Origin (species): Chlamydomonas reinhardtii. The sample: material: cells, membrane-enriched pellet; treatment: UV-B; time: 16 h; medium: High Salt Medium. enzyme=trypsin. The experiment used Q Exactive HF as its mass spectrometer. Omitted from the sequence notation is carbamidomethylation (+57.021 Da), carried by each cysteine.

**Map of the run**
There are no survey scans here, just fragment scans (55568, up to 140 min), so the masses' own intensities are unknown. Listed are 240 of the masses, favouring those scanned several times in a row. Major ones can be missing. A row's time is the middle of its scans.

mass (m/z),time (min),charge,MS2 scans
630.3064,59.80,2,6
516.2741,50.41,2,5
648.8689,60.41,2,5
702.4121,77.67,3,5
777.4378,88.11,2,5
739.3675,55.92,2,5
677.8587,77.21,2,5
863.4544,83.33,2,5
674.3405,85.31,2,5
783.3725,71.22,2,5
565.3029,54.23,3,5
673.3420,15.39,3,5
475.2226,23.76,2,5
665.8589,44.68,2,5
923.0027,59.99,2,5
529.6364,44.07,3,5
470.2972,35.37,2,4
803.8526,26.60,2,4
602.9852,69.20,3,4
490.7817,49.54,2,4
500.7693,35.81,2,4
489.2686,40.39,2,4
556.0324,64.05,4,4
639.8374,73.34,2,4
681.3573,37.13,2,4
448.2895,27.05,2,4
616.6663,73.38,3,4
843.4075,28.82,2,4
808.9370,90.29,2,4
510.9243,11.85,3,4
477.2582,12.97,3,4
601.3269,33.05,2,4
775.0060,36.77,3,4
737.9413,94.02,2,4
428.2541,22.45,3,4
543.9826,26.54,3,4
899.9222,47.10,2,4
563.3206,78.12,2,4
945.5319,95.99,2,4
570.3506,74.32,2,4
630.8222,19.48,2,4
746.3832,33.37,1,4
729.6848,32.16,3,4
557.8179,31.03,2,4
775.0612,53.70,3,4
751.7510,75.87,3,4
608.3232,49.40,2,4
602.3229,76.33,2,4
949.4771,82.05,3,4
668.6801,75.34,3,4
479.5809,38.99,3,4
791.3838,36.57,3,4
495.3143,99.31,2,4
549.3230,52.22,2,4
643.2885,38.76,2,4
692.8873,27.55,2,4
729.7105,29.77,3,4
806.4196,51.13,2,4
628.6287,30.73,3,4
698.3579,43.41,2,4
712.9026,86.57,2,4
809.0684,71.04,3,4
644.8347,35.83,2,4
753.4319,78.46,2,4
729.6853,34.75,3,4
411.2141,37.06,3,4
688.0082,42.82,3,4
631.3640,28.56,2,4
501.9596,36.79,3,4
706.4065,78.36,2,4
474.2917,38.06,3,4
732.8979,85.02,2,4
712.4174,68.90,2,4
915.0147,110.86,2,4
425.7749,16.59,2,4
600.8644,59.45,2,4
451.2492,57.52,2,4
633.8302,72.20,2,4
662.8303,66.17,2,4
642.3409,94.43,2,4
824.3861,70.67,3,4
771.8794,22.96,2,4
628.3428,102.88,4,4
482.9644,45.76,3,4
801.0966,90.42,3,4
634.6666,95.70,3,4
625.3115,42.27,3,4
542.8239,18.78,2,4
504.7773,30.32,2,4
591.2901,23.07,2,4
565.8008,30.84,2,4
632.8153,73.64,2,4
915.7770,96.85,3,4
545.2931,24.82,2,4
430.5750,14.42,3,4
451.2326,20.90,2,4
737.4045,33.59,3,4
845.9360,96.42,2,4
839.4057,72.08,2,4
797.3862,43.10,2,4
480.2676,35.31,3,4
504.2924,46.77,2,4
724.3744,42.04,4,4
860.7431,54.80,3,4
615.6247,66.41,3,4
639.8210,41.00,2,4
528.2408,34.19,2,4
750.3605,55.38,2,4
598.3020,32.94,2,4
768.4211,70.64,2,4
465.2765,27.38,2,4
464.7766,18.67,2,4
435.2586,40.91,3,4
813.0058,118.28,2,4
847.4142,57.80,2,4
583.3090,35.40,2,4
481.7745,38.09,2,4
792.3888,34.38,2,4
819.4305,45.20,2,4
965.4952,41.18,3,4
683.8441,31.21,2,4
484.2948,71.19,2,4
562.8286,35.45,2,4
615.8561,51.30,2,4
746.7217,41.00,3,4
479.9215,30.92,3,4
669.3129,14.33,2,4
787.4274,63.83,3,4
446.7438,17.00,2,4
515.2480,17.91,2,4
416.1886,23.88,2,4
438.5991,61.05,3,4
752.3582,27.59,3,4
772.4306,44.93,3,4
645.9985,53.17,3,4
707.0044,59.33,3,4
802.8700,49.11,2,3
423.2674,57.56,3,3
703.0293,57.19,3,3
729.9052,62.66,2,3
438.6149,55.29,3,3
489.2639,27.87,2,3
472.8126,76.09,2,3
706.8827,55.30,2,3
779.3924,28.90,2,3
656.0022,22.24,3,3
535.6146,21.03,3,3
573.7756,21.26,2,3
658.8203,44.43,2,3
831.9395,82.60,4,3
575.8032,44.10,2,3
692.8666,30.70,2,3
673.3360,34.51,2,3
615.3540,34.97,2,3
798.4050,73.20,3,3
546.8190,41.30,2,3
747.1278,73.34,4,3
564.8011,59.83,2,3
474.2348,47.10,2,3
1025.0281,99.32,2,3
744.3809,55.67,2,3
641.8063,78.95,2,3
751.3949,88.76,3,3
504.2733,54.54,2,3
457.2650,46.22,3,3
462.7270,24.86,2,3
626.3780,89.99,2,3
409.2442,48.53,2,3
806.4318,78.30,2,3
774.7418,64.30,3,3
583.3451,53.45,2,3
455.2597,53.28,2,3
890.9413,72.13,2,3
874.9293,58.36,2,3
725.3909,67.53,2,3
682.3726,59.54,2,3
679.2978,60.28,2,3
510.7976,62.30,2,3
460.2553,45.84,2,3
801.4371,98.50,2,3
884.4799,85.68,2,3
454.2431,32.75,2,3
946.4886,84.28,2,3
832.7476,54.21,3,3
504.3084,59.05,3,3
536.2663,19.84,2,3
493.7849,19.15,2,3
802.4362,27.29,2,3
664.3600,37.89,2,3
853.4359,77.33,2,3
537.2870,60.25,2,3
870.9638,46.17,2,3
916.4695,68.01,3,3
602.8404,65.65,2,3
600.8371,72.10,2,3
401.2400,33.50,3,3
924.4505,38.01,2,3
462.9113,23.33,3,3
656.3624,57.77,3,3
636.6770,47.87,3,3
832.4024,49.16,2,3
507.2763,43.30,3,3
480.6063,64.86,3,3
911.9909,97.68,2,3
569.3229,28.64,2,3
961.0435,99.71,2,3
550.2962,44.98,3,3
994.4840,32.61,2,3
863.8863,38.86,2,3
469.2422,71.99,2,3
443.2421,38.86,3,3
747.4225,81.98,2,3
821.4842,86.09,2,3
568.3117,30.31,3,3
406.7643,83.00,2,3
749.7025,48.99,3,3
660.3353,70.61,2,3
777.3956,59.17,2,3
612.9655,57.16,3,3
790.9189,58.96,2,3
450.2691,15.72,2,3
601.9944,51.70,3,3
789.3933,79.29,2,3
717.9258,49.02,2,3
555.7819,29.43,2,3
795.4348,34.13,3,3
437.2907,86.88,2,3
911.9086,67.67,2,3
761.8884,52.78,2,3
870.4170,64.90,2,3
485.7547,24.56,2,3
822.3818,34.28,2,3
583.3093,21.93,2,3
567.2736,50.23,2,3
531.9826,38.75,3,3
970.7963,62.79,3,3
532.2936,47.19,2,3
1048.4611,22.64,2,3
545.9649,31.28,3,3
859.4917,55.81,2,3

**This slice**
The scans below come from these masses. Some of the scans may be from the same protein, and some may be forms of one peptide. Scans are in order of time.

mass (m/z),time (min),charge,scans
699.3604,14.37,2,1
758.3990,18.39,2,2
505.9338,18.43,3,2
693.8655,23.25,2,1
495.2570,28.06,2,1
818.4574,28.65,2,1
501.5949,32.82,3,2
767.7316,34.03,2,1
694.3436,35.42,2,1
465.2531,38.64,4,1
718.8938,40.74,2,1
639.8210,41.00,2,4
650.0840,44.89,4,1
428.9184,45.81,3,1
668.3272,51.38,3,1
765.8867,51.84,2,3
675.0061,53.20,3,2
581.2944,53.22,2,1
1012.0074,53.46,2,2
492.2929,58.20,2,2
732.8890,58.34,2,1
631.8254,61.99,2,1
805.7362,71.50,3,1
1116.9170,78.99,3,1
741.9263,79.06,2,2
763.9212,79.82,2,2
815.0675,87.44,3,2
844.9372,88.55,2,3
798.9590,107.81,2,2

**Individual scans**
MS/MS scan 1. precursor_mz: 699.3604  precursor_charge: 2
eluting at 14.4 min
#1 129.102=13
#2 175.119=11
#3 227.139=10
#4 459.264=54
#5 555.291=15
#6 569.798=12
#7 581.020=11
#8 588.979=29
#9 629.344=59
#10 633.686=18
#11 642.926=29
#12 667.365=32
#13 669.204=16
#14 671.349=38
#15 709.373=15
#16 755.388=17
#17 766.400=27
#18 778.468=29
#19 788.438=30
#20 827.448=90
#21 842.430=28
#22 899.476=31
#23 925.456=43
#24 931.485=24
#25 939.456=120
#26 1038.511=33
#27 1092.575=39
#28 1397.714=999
Fragment annotation:
ion	m/z
y1	175.119
y4	459.264
y6	671.349
b6-H2O	709.373
y7	827.448
y8-NH3	925.456
b8	939.456
b9	1038.511
p	1397.714
Best candidate: (+27.99)-QVTVDRPDVQGR
Match confidence: long shot, 35%
Source protein: AAA+ ATPase domain-containing protein (CHLRE_12g485800v5, A8IL08), if the peptide is right

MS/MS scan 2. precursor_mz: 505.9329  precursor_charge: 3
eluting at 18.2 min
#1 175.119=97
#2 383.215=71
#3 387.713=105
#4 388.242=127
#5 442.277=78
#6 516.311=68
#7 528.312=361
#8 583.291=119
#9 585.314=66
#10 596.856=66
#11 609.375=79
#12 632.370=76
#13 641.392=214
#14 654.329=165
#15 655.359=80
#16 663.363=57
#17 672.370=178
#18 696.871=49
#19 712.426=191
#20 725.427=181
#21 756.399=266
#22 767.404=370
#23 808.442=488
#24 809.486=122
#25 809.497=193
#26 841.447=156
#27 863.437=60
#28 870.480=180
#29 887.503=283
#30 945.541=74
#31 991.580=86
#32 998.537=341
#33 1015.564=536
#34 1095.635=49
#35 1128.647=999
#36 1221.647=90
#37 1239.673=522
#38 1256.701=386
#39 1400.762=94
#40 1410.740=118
Fragment annotation:
ion	m/z
y1	175.119
y7^2+	387.713
y3	388.242
y5-NH3	585.314
y6-H2O	655.359
y12-H2O^2+	663.363
y12^2+	672.370
y7-H2O	756.399
y8-NH3	870.480
y8	887.503
y9-NH3	998.537
y9	1015.564
y10	1128.647
y11-NH3	1239.673
y11	1256.701
y13	1400.762
Best candidate: DGSQLQLTAVDGRR
Match confidence: near certain, 99%
Source protein: AAA+ ATPase domain-containing protein (CHLRE_12g485800v5, A8IL08)

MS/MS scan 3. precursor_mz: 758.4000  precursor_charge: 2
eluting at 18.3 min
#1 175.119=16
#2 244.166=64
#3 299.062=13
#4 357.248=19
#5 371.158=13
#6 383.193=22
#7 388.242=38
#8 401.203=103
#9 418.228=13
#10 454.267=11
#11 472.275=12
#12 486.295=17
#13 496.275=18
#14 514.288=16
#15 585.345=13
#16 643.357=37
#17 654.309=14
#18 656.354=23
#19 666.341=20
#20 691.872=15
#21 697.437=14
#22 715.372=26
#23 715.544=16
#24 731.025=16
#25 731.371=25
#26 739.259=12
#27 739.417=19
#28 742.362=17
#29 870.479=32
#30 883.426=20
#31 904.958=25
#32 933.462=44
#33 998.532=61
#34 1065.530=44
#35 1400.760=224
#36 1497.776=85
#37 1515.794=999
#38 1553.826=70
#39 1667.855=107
The same neutral mass as scan 2, at another charge and at about the same time. Recurring here: that scan's y1, y3 and y13.
Fragment annotation:
ion	m/z
y1	175.119
y3	388.242
y6-NH3	656.354
y13-H2O^2+	691.872
b7	742.362
y8-NH3	870.479
y9-NH3	998.532
y13	1400.760
p	1515.794
Best candidate: DGSQLQLTAVDGRR
Match confidence: very likely, 90%
Source protein: AAA+ ATPase domain-containing protein (CHLRE_12g485800v5, A8IL08)

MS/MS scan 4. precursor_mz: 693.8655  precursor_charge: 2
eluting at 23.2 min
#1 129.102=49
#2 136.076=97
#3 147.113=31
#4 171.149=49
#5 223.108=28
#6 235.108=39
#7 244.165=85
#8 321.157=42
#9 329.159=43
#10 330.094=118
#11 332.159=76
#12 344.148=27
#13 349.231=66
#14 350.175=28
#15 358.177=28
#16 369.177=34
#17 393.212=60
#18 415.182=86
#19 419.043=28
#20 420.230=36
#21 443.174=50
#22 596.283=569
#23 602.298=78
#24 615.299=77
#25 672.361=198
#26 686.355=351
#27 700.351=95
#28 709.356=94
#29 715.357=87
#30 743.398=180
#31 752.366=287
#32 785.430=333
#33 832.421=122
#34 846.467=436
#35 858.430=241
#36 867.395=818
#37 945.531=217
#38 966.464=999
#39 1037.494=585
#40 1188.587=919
Fragment annotation:
ion	m/z
y1-H2O	129.102
y1	147.113
y2	244.165
b3	329.159
y5	602.298
b6	686.355
b7	785.430
Best candidate: GRDPLFVPCTPK
Match confidence: very likely, 90%
Source protein: Uncharacterized protein (CHLRE_03g182450v5, A8JH65)

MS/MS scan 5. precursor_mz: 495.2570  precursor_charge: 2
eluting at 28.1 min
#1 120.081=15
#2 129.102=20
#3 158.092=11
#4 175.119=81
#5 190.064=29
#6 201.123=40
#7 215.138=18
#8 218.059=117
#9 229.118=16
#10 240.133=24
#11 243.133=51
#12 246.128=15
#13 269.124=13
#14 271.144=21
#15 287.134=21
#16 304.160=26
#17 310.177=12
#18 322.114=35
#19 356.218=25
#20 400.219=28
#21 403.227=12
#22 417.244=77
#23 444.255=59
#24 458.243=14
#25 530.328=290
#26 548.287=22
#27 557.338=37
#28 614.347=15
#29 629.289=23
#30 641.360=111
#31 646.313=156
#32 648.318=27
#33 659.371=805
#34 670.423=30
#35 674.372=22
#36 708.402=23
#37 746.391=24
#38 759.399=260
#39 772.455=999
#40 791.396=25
Fragment annotation:
ion	m/z
y1-NH3	158.092
y1	175.119
a2	190.064
int. IE-CO	215.138
b2	218.059
int. IE	243.133
y2-NH3	287.134
y2	304.160
int. IEL	356.218
y3-NH3	400.219
y3	417.244
y4	530.328
y5-H2O	641.360
y5	659.371
y6	772.455
Best candidate: GCIELLER
Match confidence: near certain, 99%
Source protein: Uncharacterized protein (CHLRE_03g182450v5, A8JH65)

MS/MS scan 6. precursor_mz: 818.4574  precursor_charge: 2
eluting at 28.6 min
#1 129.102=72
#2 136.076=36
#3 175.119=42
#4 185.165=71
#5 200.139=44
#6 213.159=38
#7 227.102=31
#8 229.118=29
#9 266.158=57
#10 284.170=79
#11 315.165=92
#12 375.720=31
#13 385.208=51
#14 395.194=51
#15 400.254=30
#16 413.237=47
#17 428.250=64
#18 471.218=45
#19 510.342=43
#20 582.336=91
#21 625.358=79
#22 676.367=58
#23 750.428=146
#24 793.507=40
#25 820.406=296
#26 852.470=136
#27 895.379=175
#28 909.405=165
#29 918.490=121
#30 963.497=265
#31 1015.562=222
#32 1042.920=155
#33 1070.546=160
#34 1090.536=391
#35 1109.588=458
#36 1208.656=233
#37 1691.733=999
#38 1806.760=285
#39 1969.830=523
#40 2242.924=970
Fragment annotation:
ion	m/z
y1-H2O	129.102
b2	200.139
y2-H2O	266.158
y2	284.170
b3	315.165
a4	400.254
b4	428.250
y4	510.342
y5	625.358
y9	1109.588
y10	1208.656
Best candidate: AKDLVEQNIDILHK
Match confidence: near certain, 99%
Source protein: AAA+ ATPase domain-containing protein (CHLRE_12g485800v5, A8IL08)

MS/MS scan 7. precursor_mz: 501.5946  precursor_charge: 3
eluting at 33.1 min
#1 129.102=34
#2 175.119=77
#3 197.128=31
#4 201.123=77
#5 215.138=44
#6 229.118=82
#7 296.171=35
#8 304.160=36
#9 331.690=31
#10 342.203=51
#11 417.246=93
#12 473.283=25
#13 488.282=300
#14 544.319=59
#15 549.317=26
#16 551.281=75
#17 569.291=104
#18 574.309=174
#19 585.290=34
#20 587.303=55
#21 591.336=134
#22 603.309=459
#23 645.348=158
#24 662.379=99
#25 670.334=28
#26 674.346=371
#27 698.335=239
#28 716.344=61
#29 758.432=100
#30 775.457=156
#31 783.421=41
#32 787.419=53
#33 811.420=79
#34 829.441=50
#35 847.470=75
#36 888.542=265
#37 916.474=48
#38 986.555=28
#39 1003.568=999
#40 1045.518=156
Fragment annotation:
ion	m/z
y1	175.119
int. IS	201.123
a2	215.138
y2	304.160
y3	417.246
y4	488.282
b5-H2O	569.291
b5	587.303
y5	603.309
y6	674.346
b6-H2O	698.335
b6	716.344
b7-H2O	811.420
y8	916.474
y9	1045.518
Best candidate: EISKEEIADALER
Match confidence: near certain, 99%
Source protein: AAA+ ATPase domain-containing protein (CHLRE_12g485800v5, A8IL08)

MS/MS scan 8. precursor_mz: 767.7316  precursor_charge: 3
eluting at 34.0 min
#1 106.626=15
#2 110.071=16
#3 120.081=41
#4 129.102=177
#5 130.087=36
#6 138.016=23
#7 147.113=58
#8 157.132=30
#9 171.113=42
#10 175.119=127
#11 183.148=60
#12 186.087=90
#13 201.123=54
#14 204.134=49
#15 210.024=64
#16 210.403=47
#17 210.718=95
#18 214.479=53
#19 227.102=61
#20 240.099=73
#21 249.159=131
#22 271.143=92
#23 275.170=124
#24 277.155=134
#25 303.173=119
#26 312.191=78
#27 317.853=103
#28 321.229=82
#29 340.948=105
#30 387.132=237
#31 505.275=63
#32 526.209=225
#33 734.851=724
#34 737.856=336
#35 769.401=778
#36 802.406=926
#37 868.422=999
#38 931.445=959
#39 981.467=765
Fragment annotation:
ion	m/z
y1	175.119
int. SL	201.123
int. PE	227.102
y2	303.173
b3-H2O	321.229
y6	802.406
y14^2+	868.422
y7	931.445
y16^2+	981.467
Best candidate: KPLPEPYESSLKELQEEQR via the M+1 peak
Match confidence: very likely, 90%
Source protein: Uncharacterized protein (CHLRE_16g657350v5, A8J8I4)

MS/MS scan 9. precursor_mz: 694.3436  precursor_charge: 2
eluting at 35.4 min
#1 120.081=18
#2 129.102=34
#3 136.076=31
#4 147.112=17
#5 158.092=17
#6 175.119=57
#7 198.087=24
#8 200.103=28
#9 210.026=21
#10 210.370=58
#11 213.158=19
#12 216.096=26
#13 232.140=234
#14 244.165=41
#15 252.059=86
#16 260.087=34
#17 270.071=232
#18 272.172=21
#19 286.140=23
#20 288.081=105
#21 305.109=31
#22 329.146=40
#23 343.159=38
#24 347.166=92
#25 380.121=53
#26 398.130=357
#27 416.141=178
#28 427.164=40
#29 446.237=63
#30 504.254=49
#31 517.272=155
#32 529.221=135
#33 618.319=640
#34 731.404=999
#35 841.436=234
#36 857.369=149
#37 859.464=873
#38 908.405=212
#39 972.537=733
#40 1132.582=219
Fragment annotation:
ion	m/z
y1-NH3	158.092
y1	175.119
int. SQ-H2O	198.087
int. SQ	216.096
y2	232.140
a3	260.087
b3-H2O	270.071
int. AVD	286.140
b3	288.081
int. AVDG	343.159
y3	347.166
b4-H2O	398.130
b4	416.141
y4	446.237
y5	517.272
b5	529.221
y6	618.319
y7	731.404
y8	859.464
y9	972.537
Best candidate: (+27.99)-DGSQLQLTAVDGR
Match confidence: very likely, 85%
Source protein: AAA+ ATPase domain-containing protein (CHLRE_12g485800v5, A8IL08)

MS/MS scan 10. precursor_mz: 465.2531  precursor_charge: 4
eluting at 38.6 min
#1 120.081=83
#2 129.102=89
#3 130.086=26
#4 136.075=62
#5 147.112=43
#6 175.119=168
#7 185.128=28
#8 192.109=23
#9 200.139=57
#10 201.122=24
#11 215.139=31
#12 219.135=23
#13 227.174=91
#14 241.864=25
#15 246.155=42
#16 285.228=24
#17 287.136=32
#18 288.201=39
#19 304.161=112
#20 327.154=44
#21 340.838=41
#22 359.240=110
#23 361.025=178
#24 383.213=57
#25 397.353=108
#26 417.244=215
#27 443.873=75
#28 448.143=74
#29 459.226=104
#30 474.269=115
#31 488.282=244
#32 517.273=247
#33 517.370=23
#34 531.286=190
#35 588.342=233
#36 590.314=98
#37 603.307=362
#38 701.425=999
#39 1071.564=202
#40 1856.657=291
Compared with scan 7, the neutral mass is about 355.22 Da heavier. Recurring here: that scan's y1, y2, y3, y4 and y5. Moved by the same mass: that scan's b6 to 1071.564 (b9 here).
Fragment annotation:
ion	m/z
y1	175.119
a2	200.139
y2-NH3	287.136
y2	304.161
y3	417.244
y4	488.282
y5	603.307
b9	1071.564
Best candidate: NLKEISKEEIADALER
Match confidence: very likely, 90%
Source protein: AAA+ ATPase domain-containing protein (CHLRE_12g485800v5, A8IL08)

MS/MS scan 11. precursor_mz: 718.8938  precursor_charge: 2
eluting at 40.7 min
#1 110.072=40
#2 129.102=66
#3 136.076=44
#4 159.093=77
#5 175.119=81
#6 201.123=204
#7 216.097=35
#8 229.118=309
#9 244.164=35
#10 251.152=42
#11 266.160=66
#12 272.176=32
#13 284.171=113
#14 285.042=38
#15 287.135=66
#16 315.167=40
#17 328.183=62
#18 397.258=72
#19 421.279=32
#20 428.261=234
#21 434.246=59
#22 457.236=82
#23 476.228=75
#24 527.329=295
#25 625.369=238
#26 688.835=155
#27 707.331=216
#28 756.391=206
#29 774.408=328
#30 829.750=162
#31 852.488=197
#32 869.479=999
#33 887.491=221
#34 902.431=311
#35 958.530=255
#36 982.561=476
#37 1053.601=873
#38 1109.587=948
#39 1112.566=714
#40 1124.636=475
Against scan 6, this peptide measures about 199.13 Da lighter. Shared peaks include scan 6's y2, y5 and y9. Moved by the same mass: scan 6's b4 to 229.118 (b2 here).
Fragment annotation:
ion	m/z
immonium H	110.072
y1-H2O	129.102
a2	201.123
b2	229.118
y2-H2O	266.160
y2	284.171
b3	328.183
y3	397.258
b4	457.236
y5	625.369
y7	852.488
y9	1109.587
Best candidate: DLVEQNIDILHK
Match confidence: near certain, 99%
Source protein: AAA+ ATPase domain-containing protein (CHLRE_12g485800v5, A8IL08)

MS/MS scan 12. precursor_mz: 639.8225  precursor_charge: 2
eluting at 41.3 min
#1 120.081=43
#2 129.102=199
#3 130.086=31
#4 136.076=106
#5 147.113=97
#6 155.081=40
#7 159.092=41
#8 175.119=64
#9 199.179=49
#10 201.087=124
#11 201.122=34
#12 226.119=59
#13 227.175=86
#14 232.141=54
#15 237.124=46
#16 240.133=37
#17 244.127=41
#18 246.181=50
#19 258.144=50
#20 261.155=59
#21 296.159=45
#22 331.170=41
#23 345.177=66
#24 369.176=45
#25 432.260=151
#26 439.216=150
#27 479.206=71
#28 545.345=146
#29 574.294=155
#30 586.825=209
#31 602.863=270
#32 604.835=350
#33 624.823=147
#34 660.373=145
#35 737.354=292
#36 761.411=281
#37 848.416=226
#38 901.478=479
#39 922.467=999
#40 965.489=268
Fragment annotation:
ion	m/z
y1-H2O	129.102
y1-NH3	130.086
y1	147.113
immonium W	159.092
b2	201.087
y2	246.181
b3-H2O	296.159
y3	432.260
y4	545.345
y5	660.373
y8-CH4SO	901.478
Best candidate: EALGM(+15.99)TDLWVK
Match confidence: near certain, 99%
Source protein: threonine synthase (CHLRE_10g451900v5, A8HZZ1)

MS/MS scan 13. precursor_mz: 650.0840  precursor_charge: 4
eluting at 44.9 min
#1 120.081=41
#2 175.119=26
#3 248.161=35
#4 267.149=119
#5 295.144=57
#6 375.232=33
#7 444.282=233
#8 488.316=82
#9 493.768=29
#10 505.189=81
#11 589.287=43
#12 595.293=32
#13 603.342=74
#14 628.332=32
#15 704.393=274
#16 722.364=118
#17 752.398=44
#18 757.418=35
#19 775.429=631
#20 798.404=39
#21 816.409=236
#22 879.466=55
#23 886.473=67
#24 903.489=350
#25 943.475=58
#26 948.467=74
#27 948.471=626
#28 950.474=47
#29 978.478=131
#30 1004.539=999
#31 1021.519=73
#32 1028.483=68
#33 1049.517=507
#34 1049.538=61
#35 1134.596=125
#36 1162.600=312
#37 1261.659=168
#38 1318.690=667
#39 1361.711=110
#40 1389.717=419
Fragment annotation:
ion	m/z
y2	248.161
y4	444.282
int. PEYD	505.189
y8	948.467
b9	978.478
a10	1021.519
b10	1049.517
b11	1162.600
b12	1261.659
b13	1318.690
b14	1389.717
Best candidate: LVAYHEAGHALVGALM(+15.99)PEYDPVTK
Match confidence: very likely, 90%
Source protein: AAA+ ATPase domain-containing protein (CHLRE_12g485800v5, A8IL08)
Apparently also in the isolation window: FFTQATDIISR (2+), giving y1 175.119, b2 295.144, y3 375.232, y4 488.316, y5 603.342, y6 704.393, y7 775.429, y8 903.489, y9 1004.539

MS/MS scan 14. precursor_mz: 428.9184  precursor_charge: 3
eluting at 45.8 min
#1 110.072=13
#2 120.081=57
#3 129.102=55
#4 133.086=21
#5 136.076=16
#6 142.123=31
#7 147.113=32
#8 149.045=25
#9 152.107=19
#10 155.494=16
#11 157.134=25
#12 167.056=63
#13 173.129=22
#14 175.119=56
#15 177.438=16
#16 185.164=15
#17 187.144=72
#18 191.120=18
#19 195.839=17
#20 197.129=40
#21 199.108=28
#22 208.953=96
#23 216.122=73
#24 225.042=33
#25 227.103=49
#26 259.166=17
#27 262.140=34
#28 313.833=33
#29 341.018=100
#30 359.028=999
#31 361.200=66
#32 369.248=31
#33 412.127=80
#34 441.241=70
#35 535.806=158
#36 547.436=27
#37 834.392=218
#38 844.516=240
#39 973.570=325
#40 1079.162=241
Fragment annotation:
ion	m/z
y1-H2O	129.102
y1	147.113
a2	187.144
b2-H2O	197.129
y2	262.140
b4	441.241
y9^2+	535.806
y7	844.516
y8	973.570
Best candidate: LTPELKDLLDK
Match confidence: near certain, 99%
Source protein: Uncharacterized protein (CHLRE_16g657350v5, A8J8I4)

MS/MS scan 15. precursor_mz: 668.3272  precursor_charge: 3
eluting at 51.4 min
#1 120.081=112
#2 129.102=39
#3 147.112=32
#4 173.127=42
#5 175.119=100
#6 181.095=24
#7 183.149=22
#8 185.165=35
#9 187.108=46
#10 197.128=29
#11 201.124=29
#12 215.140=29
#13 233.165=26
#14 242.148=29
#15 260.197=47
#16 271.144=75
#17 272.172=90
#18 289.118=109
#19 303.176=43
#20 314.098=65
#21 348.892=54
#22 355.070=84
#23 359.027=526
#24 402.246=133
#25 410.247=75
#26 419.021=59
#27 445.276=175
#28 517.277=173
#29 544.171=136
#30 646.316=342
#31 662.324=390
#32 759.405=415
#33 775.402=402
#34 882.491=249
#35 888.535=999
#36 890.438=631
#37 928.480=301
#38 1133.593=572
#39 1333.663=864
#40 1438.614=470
Fragment annotation:
ion	m/z
immonium F	120.081
a2	173.127
y1	175.119
b2	201.124
y3	303.176
y4	402.246
y5	517.277
y6	646.316
p-H2O^3+	662.324
y7	759.405
Best candidate: LSSLNHGDCFLLEDVGAR
Match confidence: very likely, 90%
Source protein: Gelsolin-like domain-containing protein (CHLRE_12g555550v5, A0A2K3D5U6)

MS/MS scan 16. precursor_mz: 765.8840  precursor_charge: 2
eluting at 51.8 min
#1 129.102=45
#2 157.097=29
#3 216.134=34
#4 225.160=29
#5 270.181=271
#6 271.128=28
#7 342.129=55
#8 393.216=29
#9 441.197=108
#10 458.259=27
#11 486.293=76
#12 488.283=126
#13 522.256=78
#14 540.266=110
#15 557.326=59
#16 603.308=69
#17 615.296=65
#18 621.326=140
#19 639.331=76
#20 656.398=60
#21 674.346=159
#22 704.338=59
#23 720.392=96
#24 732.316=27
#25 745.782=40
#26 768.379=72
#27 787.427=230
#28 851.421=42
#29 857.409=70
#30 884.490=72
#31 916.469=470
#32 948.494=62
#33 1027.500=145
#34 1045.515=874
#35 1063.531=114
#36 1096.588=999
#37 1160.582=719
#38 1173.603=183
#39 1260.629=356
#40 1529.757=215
Relative to scan 7, the neutral mass is about 27.99 Da heavier. Recurring here: that scan's y4, y5, y6, y8 and y9. Shifted by that mass: scan 7's b5 to 615.296.
Fragment annotation:
ion	m/z
int. SK	216.134
b2	271.128
int. ISKE	458.259
y4	488.283
b9^2+	522.256
y5	603.308
b5	615.296
y6	674.346
y7	787.427
b7	857.409
y8	916.469
y9-H2O	1027.500
y9	1045.515
y10	1173.603
y11	1260.629
Best candidate: (+27.99)-EISKEEIADALER
Match confidence: likely, 70%
Source protein: AAA+ ATPase domain-containing protein (CHLRE_12g485800v5, A8IL08), if the peptide is right

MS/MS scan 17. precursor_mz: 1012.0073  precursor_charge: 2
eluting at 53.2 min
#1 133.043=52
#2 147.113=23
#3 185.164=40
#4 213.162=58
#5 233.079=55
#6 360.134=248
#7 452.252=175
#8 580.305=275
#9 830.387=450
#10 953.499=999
Fragment annotation:
ion	m/z
immonium C(cam)	133.043
y1	147.113
a2	185.164
b2	213.162
int. CAQ	360.134
y4	452.252
y5	580.305
y8	953.499
Best candidate: LVCAQAQNANPLYQAFSK
Match confidence: very likely, 90%
Source protein: threonine synthase (CHLRE_10g451900v5, A8HZZ1)

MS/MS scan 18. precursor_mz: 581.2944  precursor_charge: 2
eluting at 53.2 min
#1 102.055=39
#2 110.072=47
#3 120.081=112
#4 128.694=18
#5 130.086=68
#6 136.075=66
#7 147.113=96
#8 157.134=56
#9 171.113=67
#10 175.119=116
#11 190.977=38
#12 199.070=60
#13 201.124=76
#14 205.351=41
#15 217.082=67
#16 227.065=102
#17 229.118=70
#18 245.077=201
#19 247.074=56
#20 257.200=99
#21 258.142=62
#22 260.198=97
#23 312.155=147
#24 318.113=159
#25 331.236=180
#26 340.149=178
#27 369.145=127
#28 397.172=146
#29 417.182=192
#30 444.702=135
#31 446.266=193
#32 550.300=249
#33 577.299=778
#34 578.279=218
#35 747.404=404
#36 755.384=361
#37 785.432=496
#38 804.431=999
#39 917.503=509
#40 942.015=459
Fragment annotation:
ion	m/z
a1	102.055
y1-NH3	130.086
y1	147.113
int. LG	171.113
int. DL-CO	201.124
a2	217.082
b2-H2O	227.065
int. DL	229.118
b2	245.077
int. MD	247.074
y2	260.198
int. MDA	318.113
y3	331.236
b3-H2O	340.149
b4-H2O	397.172
int. AVMD	417.182
y4	446.266
y5	577.299
y7	747.404
y8	804.431
y9	917.503
Best candidate: EDLGAVMDAIK
Match confidence: near certain, 99%
Source protein: threonine synthase (CHLRE_10g451900v5, A8HZZ1)

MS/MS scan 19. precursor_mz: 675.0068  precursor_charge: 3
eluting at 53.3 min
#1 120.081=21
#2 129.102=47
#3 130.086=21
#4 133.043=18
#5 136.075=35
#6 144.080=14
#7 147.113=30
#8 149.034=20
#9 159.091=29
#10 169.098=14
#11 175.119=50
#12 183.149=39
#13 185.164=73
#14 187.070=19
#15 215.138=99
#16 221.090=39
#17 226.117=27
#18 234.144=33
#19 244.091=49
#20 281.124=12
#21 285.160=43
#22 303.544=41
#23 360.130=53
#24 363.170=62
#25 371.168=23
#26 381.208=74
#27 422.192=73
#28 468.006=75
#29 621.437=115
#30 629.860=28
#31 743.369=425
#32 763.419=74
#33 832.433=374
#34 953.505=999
Fragment annotation:
ion	m/z
immonium F	120.081
y1-H2O	129.102
y1-NH3	130.086
immonium C(cam)	133.043
immonium Y	136.075
y1	147.113
a2	185.164
y2	234.144
int. CAQ	360.130
y3	381.208
y6	743.369
y8	953.505
Best candidate: LVCAQAQNANPLYQAFSK
Match confidence: very likely, 90%
Source protein: threonine synthase (CHLRE_10g451900v5, A8HZZ1)

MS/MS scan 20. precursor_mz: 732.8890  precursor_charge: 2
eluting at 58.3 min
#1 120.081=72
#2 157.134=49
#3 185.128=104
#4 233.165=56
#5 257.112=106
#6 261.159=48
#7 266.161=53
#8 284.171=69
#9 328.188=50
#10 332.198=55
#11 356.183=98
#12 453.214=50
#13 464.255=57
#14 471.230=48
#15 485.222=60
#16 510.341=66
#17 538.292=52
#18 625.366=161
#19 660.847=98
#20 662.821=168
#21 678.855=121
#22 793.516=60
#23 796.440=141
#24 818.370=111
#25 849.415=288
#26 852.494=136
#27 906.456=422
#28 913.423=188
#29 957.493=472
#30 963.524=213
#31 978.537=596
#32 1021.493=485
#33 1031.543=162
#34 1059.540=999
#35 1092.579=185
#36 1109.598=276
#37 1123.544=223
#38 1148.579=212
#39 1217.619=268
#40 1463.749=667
Against scan 11, this peptide measures about 27.99 Da heavier. Recurring here: that scan's y2, y5, y7 and y9. Shifted by that mass: scan 11's b2 to 257.112, b3 to 356.183, b4 to 485.222.
Fragment annotation:
ion	m/z
b2	257.112
y2-H2O	266.161
y2	284.171
a3	328.188
b3	356.183
b4	485.222
y4	510.341
y5	625.366
y7	852.494
y8-NH3	963.524
y9-NH3	1092.579
y9	1109.598
Best candidate: (+27.99)-DLVEQNIDILHK
Match confidence: likely, 80%
Source protein: AAA+ ATPase domain-containing protein (CHLRE_12g485800v5, A8IL08), if the peptide is right

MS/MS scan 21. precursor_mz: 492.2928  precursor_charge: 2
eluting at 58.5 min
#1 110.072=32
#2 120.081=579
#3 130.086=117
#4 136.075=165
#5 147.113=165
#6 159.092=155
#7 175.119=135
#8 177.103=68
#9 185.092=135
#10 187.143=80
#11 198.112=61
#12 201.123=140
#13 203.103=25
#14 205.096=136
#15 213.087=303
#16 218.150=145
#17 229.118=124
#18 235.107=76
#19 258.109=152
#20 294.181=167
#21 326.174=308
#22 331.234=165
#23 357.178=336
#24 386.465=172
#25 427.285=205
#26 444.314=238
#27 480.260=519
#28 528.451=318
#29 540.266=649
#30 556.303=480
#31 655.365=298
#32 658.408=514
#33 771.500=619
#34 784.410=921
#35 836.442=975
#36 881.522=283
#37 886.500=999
Fragment annotation:
ion	m/z
y1-NH3	130.086
y1	147.113
a2	185.092
y2-NH3	201.123
b2	213.087
y2	218.150
b3	326.174
y3	331.234
y4	444.314
b5	540.266
y6	658.408
y7	771.500
Best candidate: PDLVDILAK
Match confidence: near certain, 99%
Source protein: AAA+ ATPase domain-containing protein (CHLRE_12g485800v5, A8IL08)

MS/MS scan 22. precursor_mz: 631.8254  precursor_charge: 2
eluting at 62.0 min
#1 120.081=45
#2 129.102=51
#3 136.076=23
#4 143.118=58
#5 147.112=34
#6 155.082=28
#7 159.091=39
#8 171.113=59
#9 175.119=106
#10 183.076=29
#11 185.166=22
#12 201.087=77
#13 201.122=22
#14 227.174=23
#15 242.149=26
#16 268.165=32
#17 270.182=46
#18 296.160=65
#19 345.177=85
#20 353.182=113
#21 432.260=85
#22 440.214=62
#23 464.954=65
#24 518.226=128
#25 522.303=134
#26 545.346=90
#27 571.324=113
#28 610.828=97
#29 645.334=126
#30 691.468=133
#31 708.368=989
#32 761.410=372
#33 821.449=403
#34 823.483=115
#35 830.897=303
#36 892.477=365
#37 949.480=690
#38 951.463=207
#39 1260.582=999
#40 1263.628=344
Compared with scan 12, this peptide measures about 15.99 Da lighter. The peaks in common include scan 12's b2, y1, y3 and y4.
Fragment annotation:
ion	m/z
y1-H2O	129.102
y1	147.112
immonium W	159.091
b2-H2O	183.076
b2	201.087
int. ALG	242.149
b3-H2O	296.160
b4-H2O	353.182
y3	432.260
y4	545.346
y6	761.410
y8	949.480
Best candidate: EALGMTDLWVK
Match confidence: near certain, 99%
Source protein: threonine synthase (CHLRE_10g451900v5, A8HZZ1)

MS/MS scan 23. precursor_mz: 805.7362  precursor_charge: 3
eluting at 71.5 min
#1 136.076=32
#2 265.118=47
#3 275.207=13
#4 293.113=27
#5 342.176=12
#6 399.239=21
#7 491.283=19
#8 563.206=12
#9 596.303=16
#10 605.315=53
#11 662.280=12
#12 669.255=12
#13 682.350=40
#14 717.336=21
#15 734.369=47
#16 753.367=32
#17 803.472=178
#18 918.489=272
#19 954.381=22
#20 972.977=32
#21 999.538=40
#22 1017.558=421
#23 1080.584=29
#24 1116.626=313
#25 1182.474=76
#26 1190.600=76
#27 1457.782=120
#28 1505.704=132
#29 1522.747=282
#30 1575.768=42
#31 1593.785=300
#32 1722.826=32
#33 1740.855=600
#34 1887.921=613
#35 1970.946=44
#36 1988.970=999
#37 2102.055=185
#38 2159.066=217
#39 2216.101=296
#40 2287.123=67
Fragment annotation:
ion	m/z
immonium Y	136.076
y10-H2O^2+	596.303
y10^2+	605.315
y6	682.350
y13-NH3^2+	753.367
y9	1080.584
y13	1522.747
y14-H2O	1575.768
y14	1593.785
y15	1740.855
y16	1887.921
y17-H2O	1970.946
y17	1988.970
y18	2102.055
y19	2159.066
y20	2216.101
y21	2287.123
Best candidate: GAAGGLTFFAPSEERLESGLYSR
Match confidence: near certain, 99%
Source protein: AAA+ ATPase domain-containing protein (CHLRE_12g485800v5, A8IL08)
Apparently also in the isolation window: YEDNFDAVNNLVVIAQDTDKK (3+), giving y2 275.207, b2 293.113, y4 491.283, b5 669.255, y6 734.369, y8 918.489, b8 954.381, y9 1017.558, y10 1116.626, b10 1182.474

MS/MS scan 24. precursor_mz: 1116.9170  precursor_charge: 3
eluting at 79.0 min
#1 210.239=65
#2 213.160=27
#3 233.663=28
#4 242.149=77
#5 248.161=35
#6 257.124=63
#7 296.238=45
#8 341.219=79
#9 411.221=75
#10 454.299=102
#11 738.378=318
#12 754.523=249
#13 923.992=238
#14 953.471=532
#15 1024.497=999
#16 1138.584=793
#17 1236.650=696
Fragment annotation:
ion	m/z
int. VL	213.160
b3	242.149
y2	248.161
int. QQ	257.124
b4	341.219
y3	411.221
b5	454.299
y6	738.378
y8	953.471
y9	1024.497
y11	1236.650
Best candidate: VAAVLIEKENIDGDEFQQIVLASQAQQYTK
Match confidence: very likely, 90%
Source protein: AAA+ ATPase domain-containing protein (CHLRE_12g485800v5, A8IL08)

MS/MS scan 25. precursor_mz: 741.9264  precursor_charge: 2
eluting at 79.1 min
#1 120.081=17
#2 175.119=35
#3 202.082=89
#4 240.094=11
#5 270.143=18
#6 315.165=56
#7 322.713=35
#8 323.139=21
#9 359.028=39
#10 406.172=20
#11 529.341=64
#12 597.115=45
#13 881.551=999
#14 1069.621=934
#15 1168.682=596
Fragment annotation:
ion	m/z
y1	175.119
b2	202.082
b3	315.165
y4	529.341
y8	881.551
y10	1069.621
y11	1168.682
Best candidate: SNIVGMPAALLLQR
Match confidence: very likely, 90%
Source protein: Uncharacterized protein (CHLRE_03g182450v5, A8JH65)

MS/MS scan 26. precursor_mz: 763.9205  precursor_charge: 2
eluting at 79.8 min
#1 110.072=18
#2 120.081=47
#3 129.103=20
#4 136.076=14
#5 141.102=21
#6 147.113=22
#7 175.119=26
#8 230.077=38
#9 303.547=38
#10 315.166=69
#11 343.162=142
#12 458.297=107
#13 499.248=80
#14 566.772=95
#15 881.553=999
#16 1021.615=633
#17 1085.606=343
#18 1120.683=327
Fragment annotation:
ion	m/z
y1	175.119
b2	230.077
a3	315.166
b3	343.162
b5	499.248
y8	881.553
y10-CH4SO	1021.615
y10	1085.606
y11-CH4SO	1120.683
Best candidate: (+27.99)-SNIVGM(+15.99)PAALLLQR
Match confidence: toss-up, 40%
Source protein: Uncharacterized protein (CHLRE_03g182450v5, A8JH65), if the peptide is right

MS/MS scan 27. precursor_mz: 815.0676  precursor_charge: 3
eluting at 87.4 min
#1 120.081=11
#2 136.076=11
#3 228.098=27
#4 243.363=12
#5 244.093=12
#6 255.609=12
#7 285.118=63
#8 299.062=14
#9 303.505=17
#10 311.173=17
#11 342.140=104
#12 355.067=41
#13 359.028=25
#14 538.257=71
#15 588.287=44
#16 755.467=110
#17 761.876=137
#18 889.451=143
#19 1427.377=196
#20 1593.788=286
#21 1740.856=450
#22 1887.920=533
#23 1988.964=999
Fragment annotation:
ion	m/z
immonium F	120.081
immonium Y	136.076
b3	228.098
b4	285.118
b5	342.140
b7-H2O	538.257
y13^2+	761.876
y14	1593.788
y15	1740.856
y16	1887.920
y17	1988.964
Best candidate: (+27.99)-GAAGGLTFFAPSEERLESGLYSR
Match confidence: long shot, 35%
Source protein: AAA+ ATPase domain-containing protein (CHLRE_12g485800v5, A8IL08), if the peptide is right

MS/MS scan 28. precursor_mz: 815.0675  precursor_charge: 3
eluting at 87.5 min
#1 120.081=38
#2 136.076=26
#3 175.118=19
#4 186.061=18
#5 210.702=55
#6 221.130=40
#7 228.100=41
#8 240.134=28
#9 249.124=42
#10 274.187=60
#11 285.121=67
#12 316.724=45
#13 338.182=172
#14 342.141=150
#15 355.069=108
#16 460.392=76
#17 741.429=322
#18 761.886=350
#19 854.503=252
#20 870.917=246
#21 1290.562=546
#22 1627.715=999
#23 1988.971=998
Fragment annotation:
ion	m/z
immonium F	120.081
immonium Y	136.076
y1	175.118
int. TF-CO	221.130
b3	228.100
int. TF	249.124
b4	285.121
b5	342.141
y13^2+	761.886
y15^2+	870.917
y17	1988.971
Best candidate: (+27.99)-GAAGGLTFFAPSEERLESGLYSR
Match confidence: toss-up, 40%
Source protein: AAA+ ATPase domain-containing protein (CHLRE_12g485800v5, A8IL08), if the peptide is right

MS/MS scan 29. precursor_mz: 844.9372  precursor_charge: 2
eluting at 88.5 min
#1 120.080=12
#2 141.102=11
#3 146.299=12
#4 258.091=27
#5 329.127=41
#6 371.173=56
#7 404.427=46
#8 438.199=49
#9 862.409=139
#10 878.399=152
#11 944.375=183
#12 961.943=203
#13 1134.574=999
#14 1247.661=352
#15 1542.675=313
Fragment annotation:
ion	m/z
immonium F	120.080
a2	141.102
int. PC	258.091
b3	329.127
int. PCI	371.173
y10	1134.574
y11	1247.661
Best candidate: APCIIFIDEIDAVGR
Match confidence: toss-up, 60%
Source protein: AAA+ ATPase domain-containing protein (CHLRE_12g485800v5, A8IL08), if the peptide is right

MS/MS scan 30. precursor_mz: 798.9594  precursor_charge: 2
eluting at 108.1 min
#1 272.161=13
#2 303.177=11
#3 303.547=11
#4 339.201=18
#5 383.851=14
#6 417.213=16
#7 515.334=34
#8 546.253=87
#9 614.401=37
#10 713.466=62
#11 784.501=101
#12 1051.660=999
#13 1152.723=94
Fragment annotation:
ion	m/z
int. GLT	272.161
y3	303.177
int. PGLA	339.201
y5	515.334
b5	546.253
y6	614.401
y7	713.466
y8	784.501
y11	1051.660
y12	1152.723
Best candidate: (-17.03)-QYGLTPGLAVVLVGAR
Match confidence: very likely, 90%
Source protein: Uncharacterized protein (CHLRE_03g182450v5, A8JH65)

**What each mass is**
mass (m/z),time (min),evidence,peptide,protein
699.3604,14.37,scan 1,(+27.99)-QVTVDRPDVQGR (only a guess),"AAA+ ATPase domain-containing protein (A8IL08), if the peptide is right"
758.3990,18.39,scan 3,DGSQLQLTAVDGRR,AAA+ ATPase domain-containing protein (A8IL08)
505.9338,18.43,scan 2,DGSQLQLTAVDGRR,AAA+ ATPase domain-containing protein (A8IL08)
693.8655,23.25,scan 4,GRDPLFVPCTPK,Uncharacterized protein (A8JH65)
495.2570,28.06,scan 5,GCIELLER,Uncharacterized protein (A8JH65)
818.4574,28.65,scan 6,AKDLVEQNIDILHK,AAA+ ATPase domain-containing protein (A8IL08)
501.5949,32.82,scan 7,EISKEEIADALER,AAA+ ATPase domain-containing protein (A8IL08)
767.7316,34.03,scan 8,KPLPEPYESSLKELQEEQR via the M+1 peak,Uncharacterized protein (A8J8I4)
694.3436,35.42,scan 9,(+27.99)-DGSQLQLTAVDGR,AAA+ ATPase domain-containing protein (A8IL08)
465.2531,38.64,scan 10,NLKEISKEEIADALER,AAA+ ATPase domain-containing protein (A8IL08)
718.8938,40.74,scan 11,DLVEQNIDILHK,AAA+ ATPase domain-containing protein (A8IL08)
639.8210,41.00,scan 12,EALGM(+15.99)TDLWVK,threonine synthase (A8HZZ1)
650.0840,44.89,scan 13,LVAYHEAGHALVGALM(+15.99)PEYDPVTK,AAA+ ATPase domain-containing protein (A8IL08)
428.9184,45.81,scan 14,LTPELKDLLDK,Uncharacterized protein (A8J8I4)
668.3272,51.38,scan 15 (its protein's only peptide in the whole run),LSSLNHGDCFLLEDVGAR,Gelsolin-like domain-containing protein (A0A2K3D5U6) (rests on one peptide)
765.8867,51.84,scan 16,(+27.99)-EISKEEIADALER (uncertain),"AAA+ ATPase domain-containing protein (A8IL08), if the peptide is right"
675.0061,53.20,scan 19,LVCAQAQNANPLYQAFSK,threonine synthase (A8HZZ1)
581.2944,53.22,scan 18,EDLGAVMDAIK,threonine synthase (A8HZZ1)
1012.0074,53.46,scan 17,LVCAQAQNANPLYQAFSK,threonine synthase (A8HZZ1)
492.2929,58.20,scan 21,PDLVDILAK,AAA+ ATPase domain-containing protein (A8IL08)
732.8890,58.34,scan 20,(+27.99)-DLVEQNIDILHK (uncertain),"AAA+ ATPase domain-containing protein (A8IL08), if the peptide is right"
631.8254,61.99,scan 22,EALGMTDLWVK,threonine synthase (A8HZZ1)
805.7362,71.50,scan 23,GAAGGLTFFAPSEERLESGLYSR,AAA+ ATPase domain-containing protein (A8IL08)
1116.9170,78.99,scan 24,VAAVLIEKENIDGDEFQQIVLASQAQQYTK,AAA+ ATPase domain-containing protein (A8IL08)
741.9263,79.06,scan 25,SNIVGMPAALLLQR,Uncharacterized protein (A8JH65)
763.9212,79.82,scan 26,(+27.99)-SNIVGM(+15.99)PAALLLQR (only a guess),"Uncharacterized protein (A8JH65), if the peptide is right"
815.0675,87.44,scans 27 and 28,(+27.99)-GAAGGLTFFAPSEERLESGLYSR (only a guess),"AAA+ ATPase domain-containing protein (A8IL08), if the peptide is right"
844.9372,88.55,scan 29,APCIIFIDEIDAVGR (uncertain),"AAA+ ATPase domain-containing protein (A8IL08), if the peptide is right"
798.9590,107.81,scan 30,(-17.03)-QYGLTPGLAVVLVGAR,Uncharacterized protein (A8JH65)

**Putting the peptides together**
- Scans 2, 3, 6, 7, 9, 10, 11, 13, 21, 23 and 24: 10 peptides of AAA+ ATPase domain-containing protein (CHLRE_12g485800v5, A8IL08). These scans cover residues 153-166, 175-183, 484-499, 518-541, 548-570 and 671-714 of its 727 residues. Scans 1, 16, 20, 27, 28 and 29 may belong here too.
- Scans 4, 5, 25 and 30: 4 peptides of Uncharacterized protein (CHLRE_03g182450v5, A8JH65). These scans cover residues 71-86, 177-196 and 212-225 of its 340 residues. Scan 26 may belong here too.
- Scans 8 and 14: 2 peptides of Uncharacterized protein (CHLRE_16g657350v5, A8J8I4). These scans cover residues 296-306 and 329-347 of its 416 residues.
- Scans 12, 17, 18, 19 and 22: 3 peptides of threonine synthase (CHLRE_10g451900v5, A8HZZ1). These scans cover residues 151-161, 332-349 and 483-493 of its 498 residues.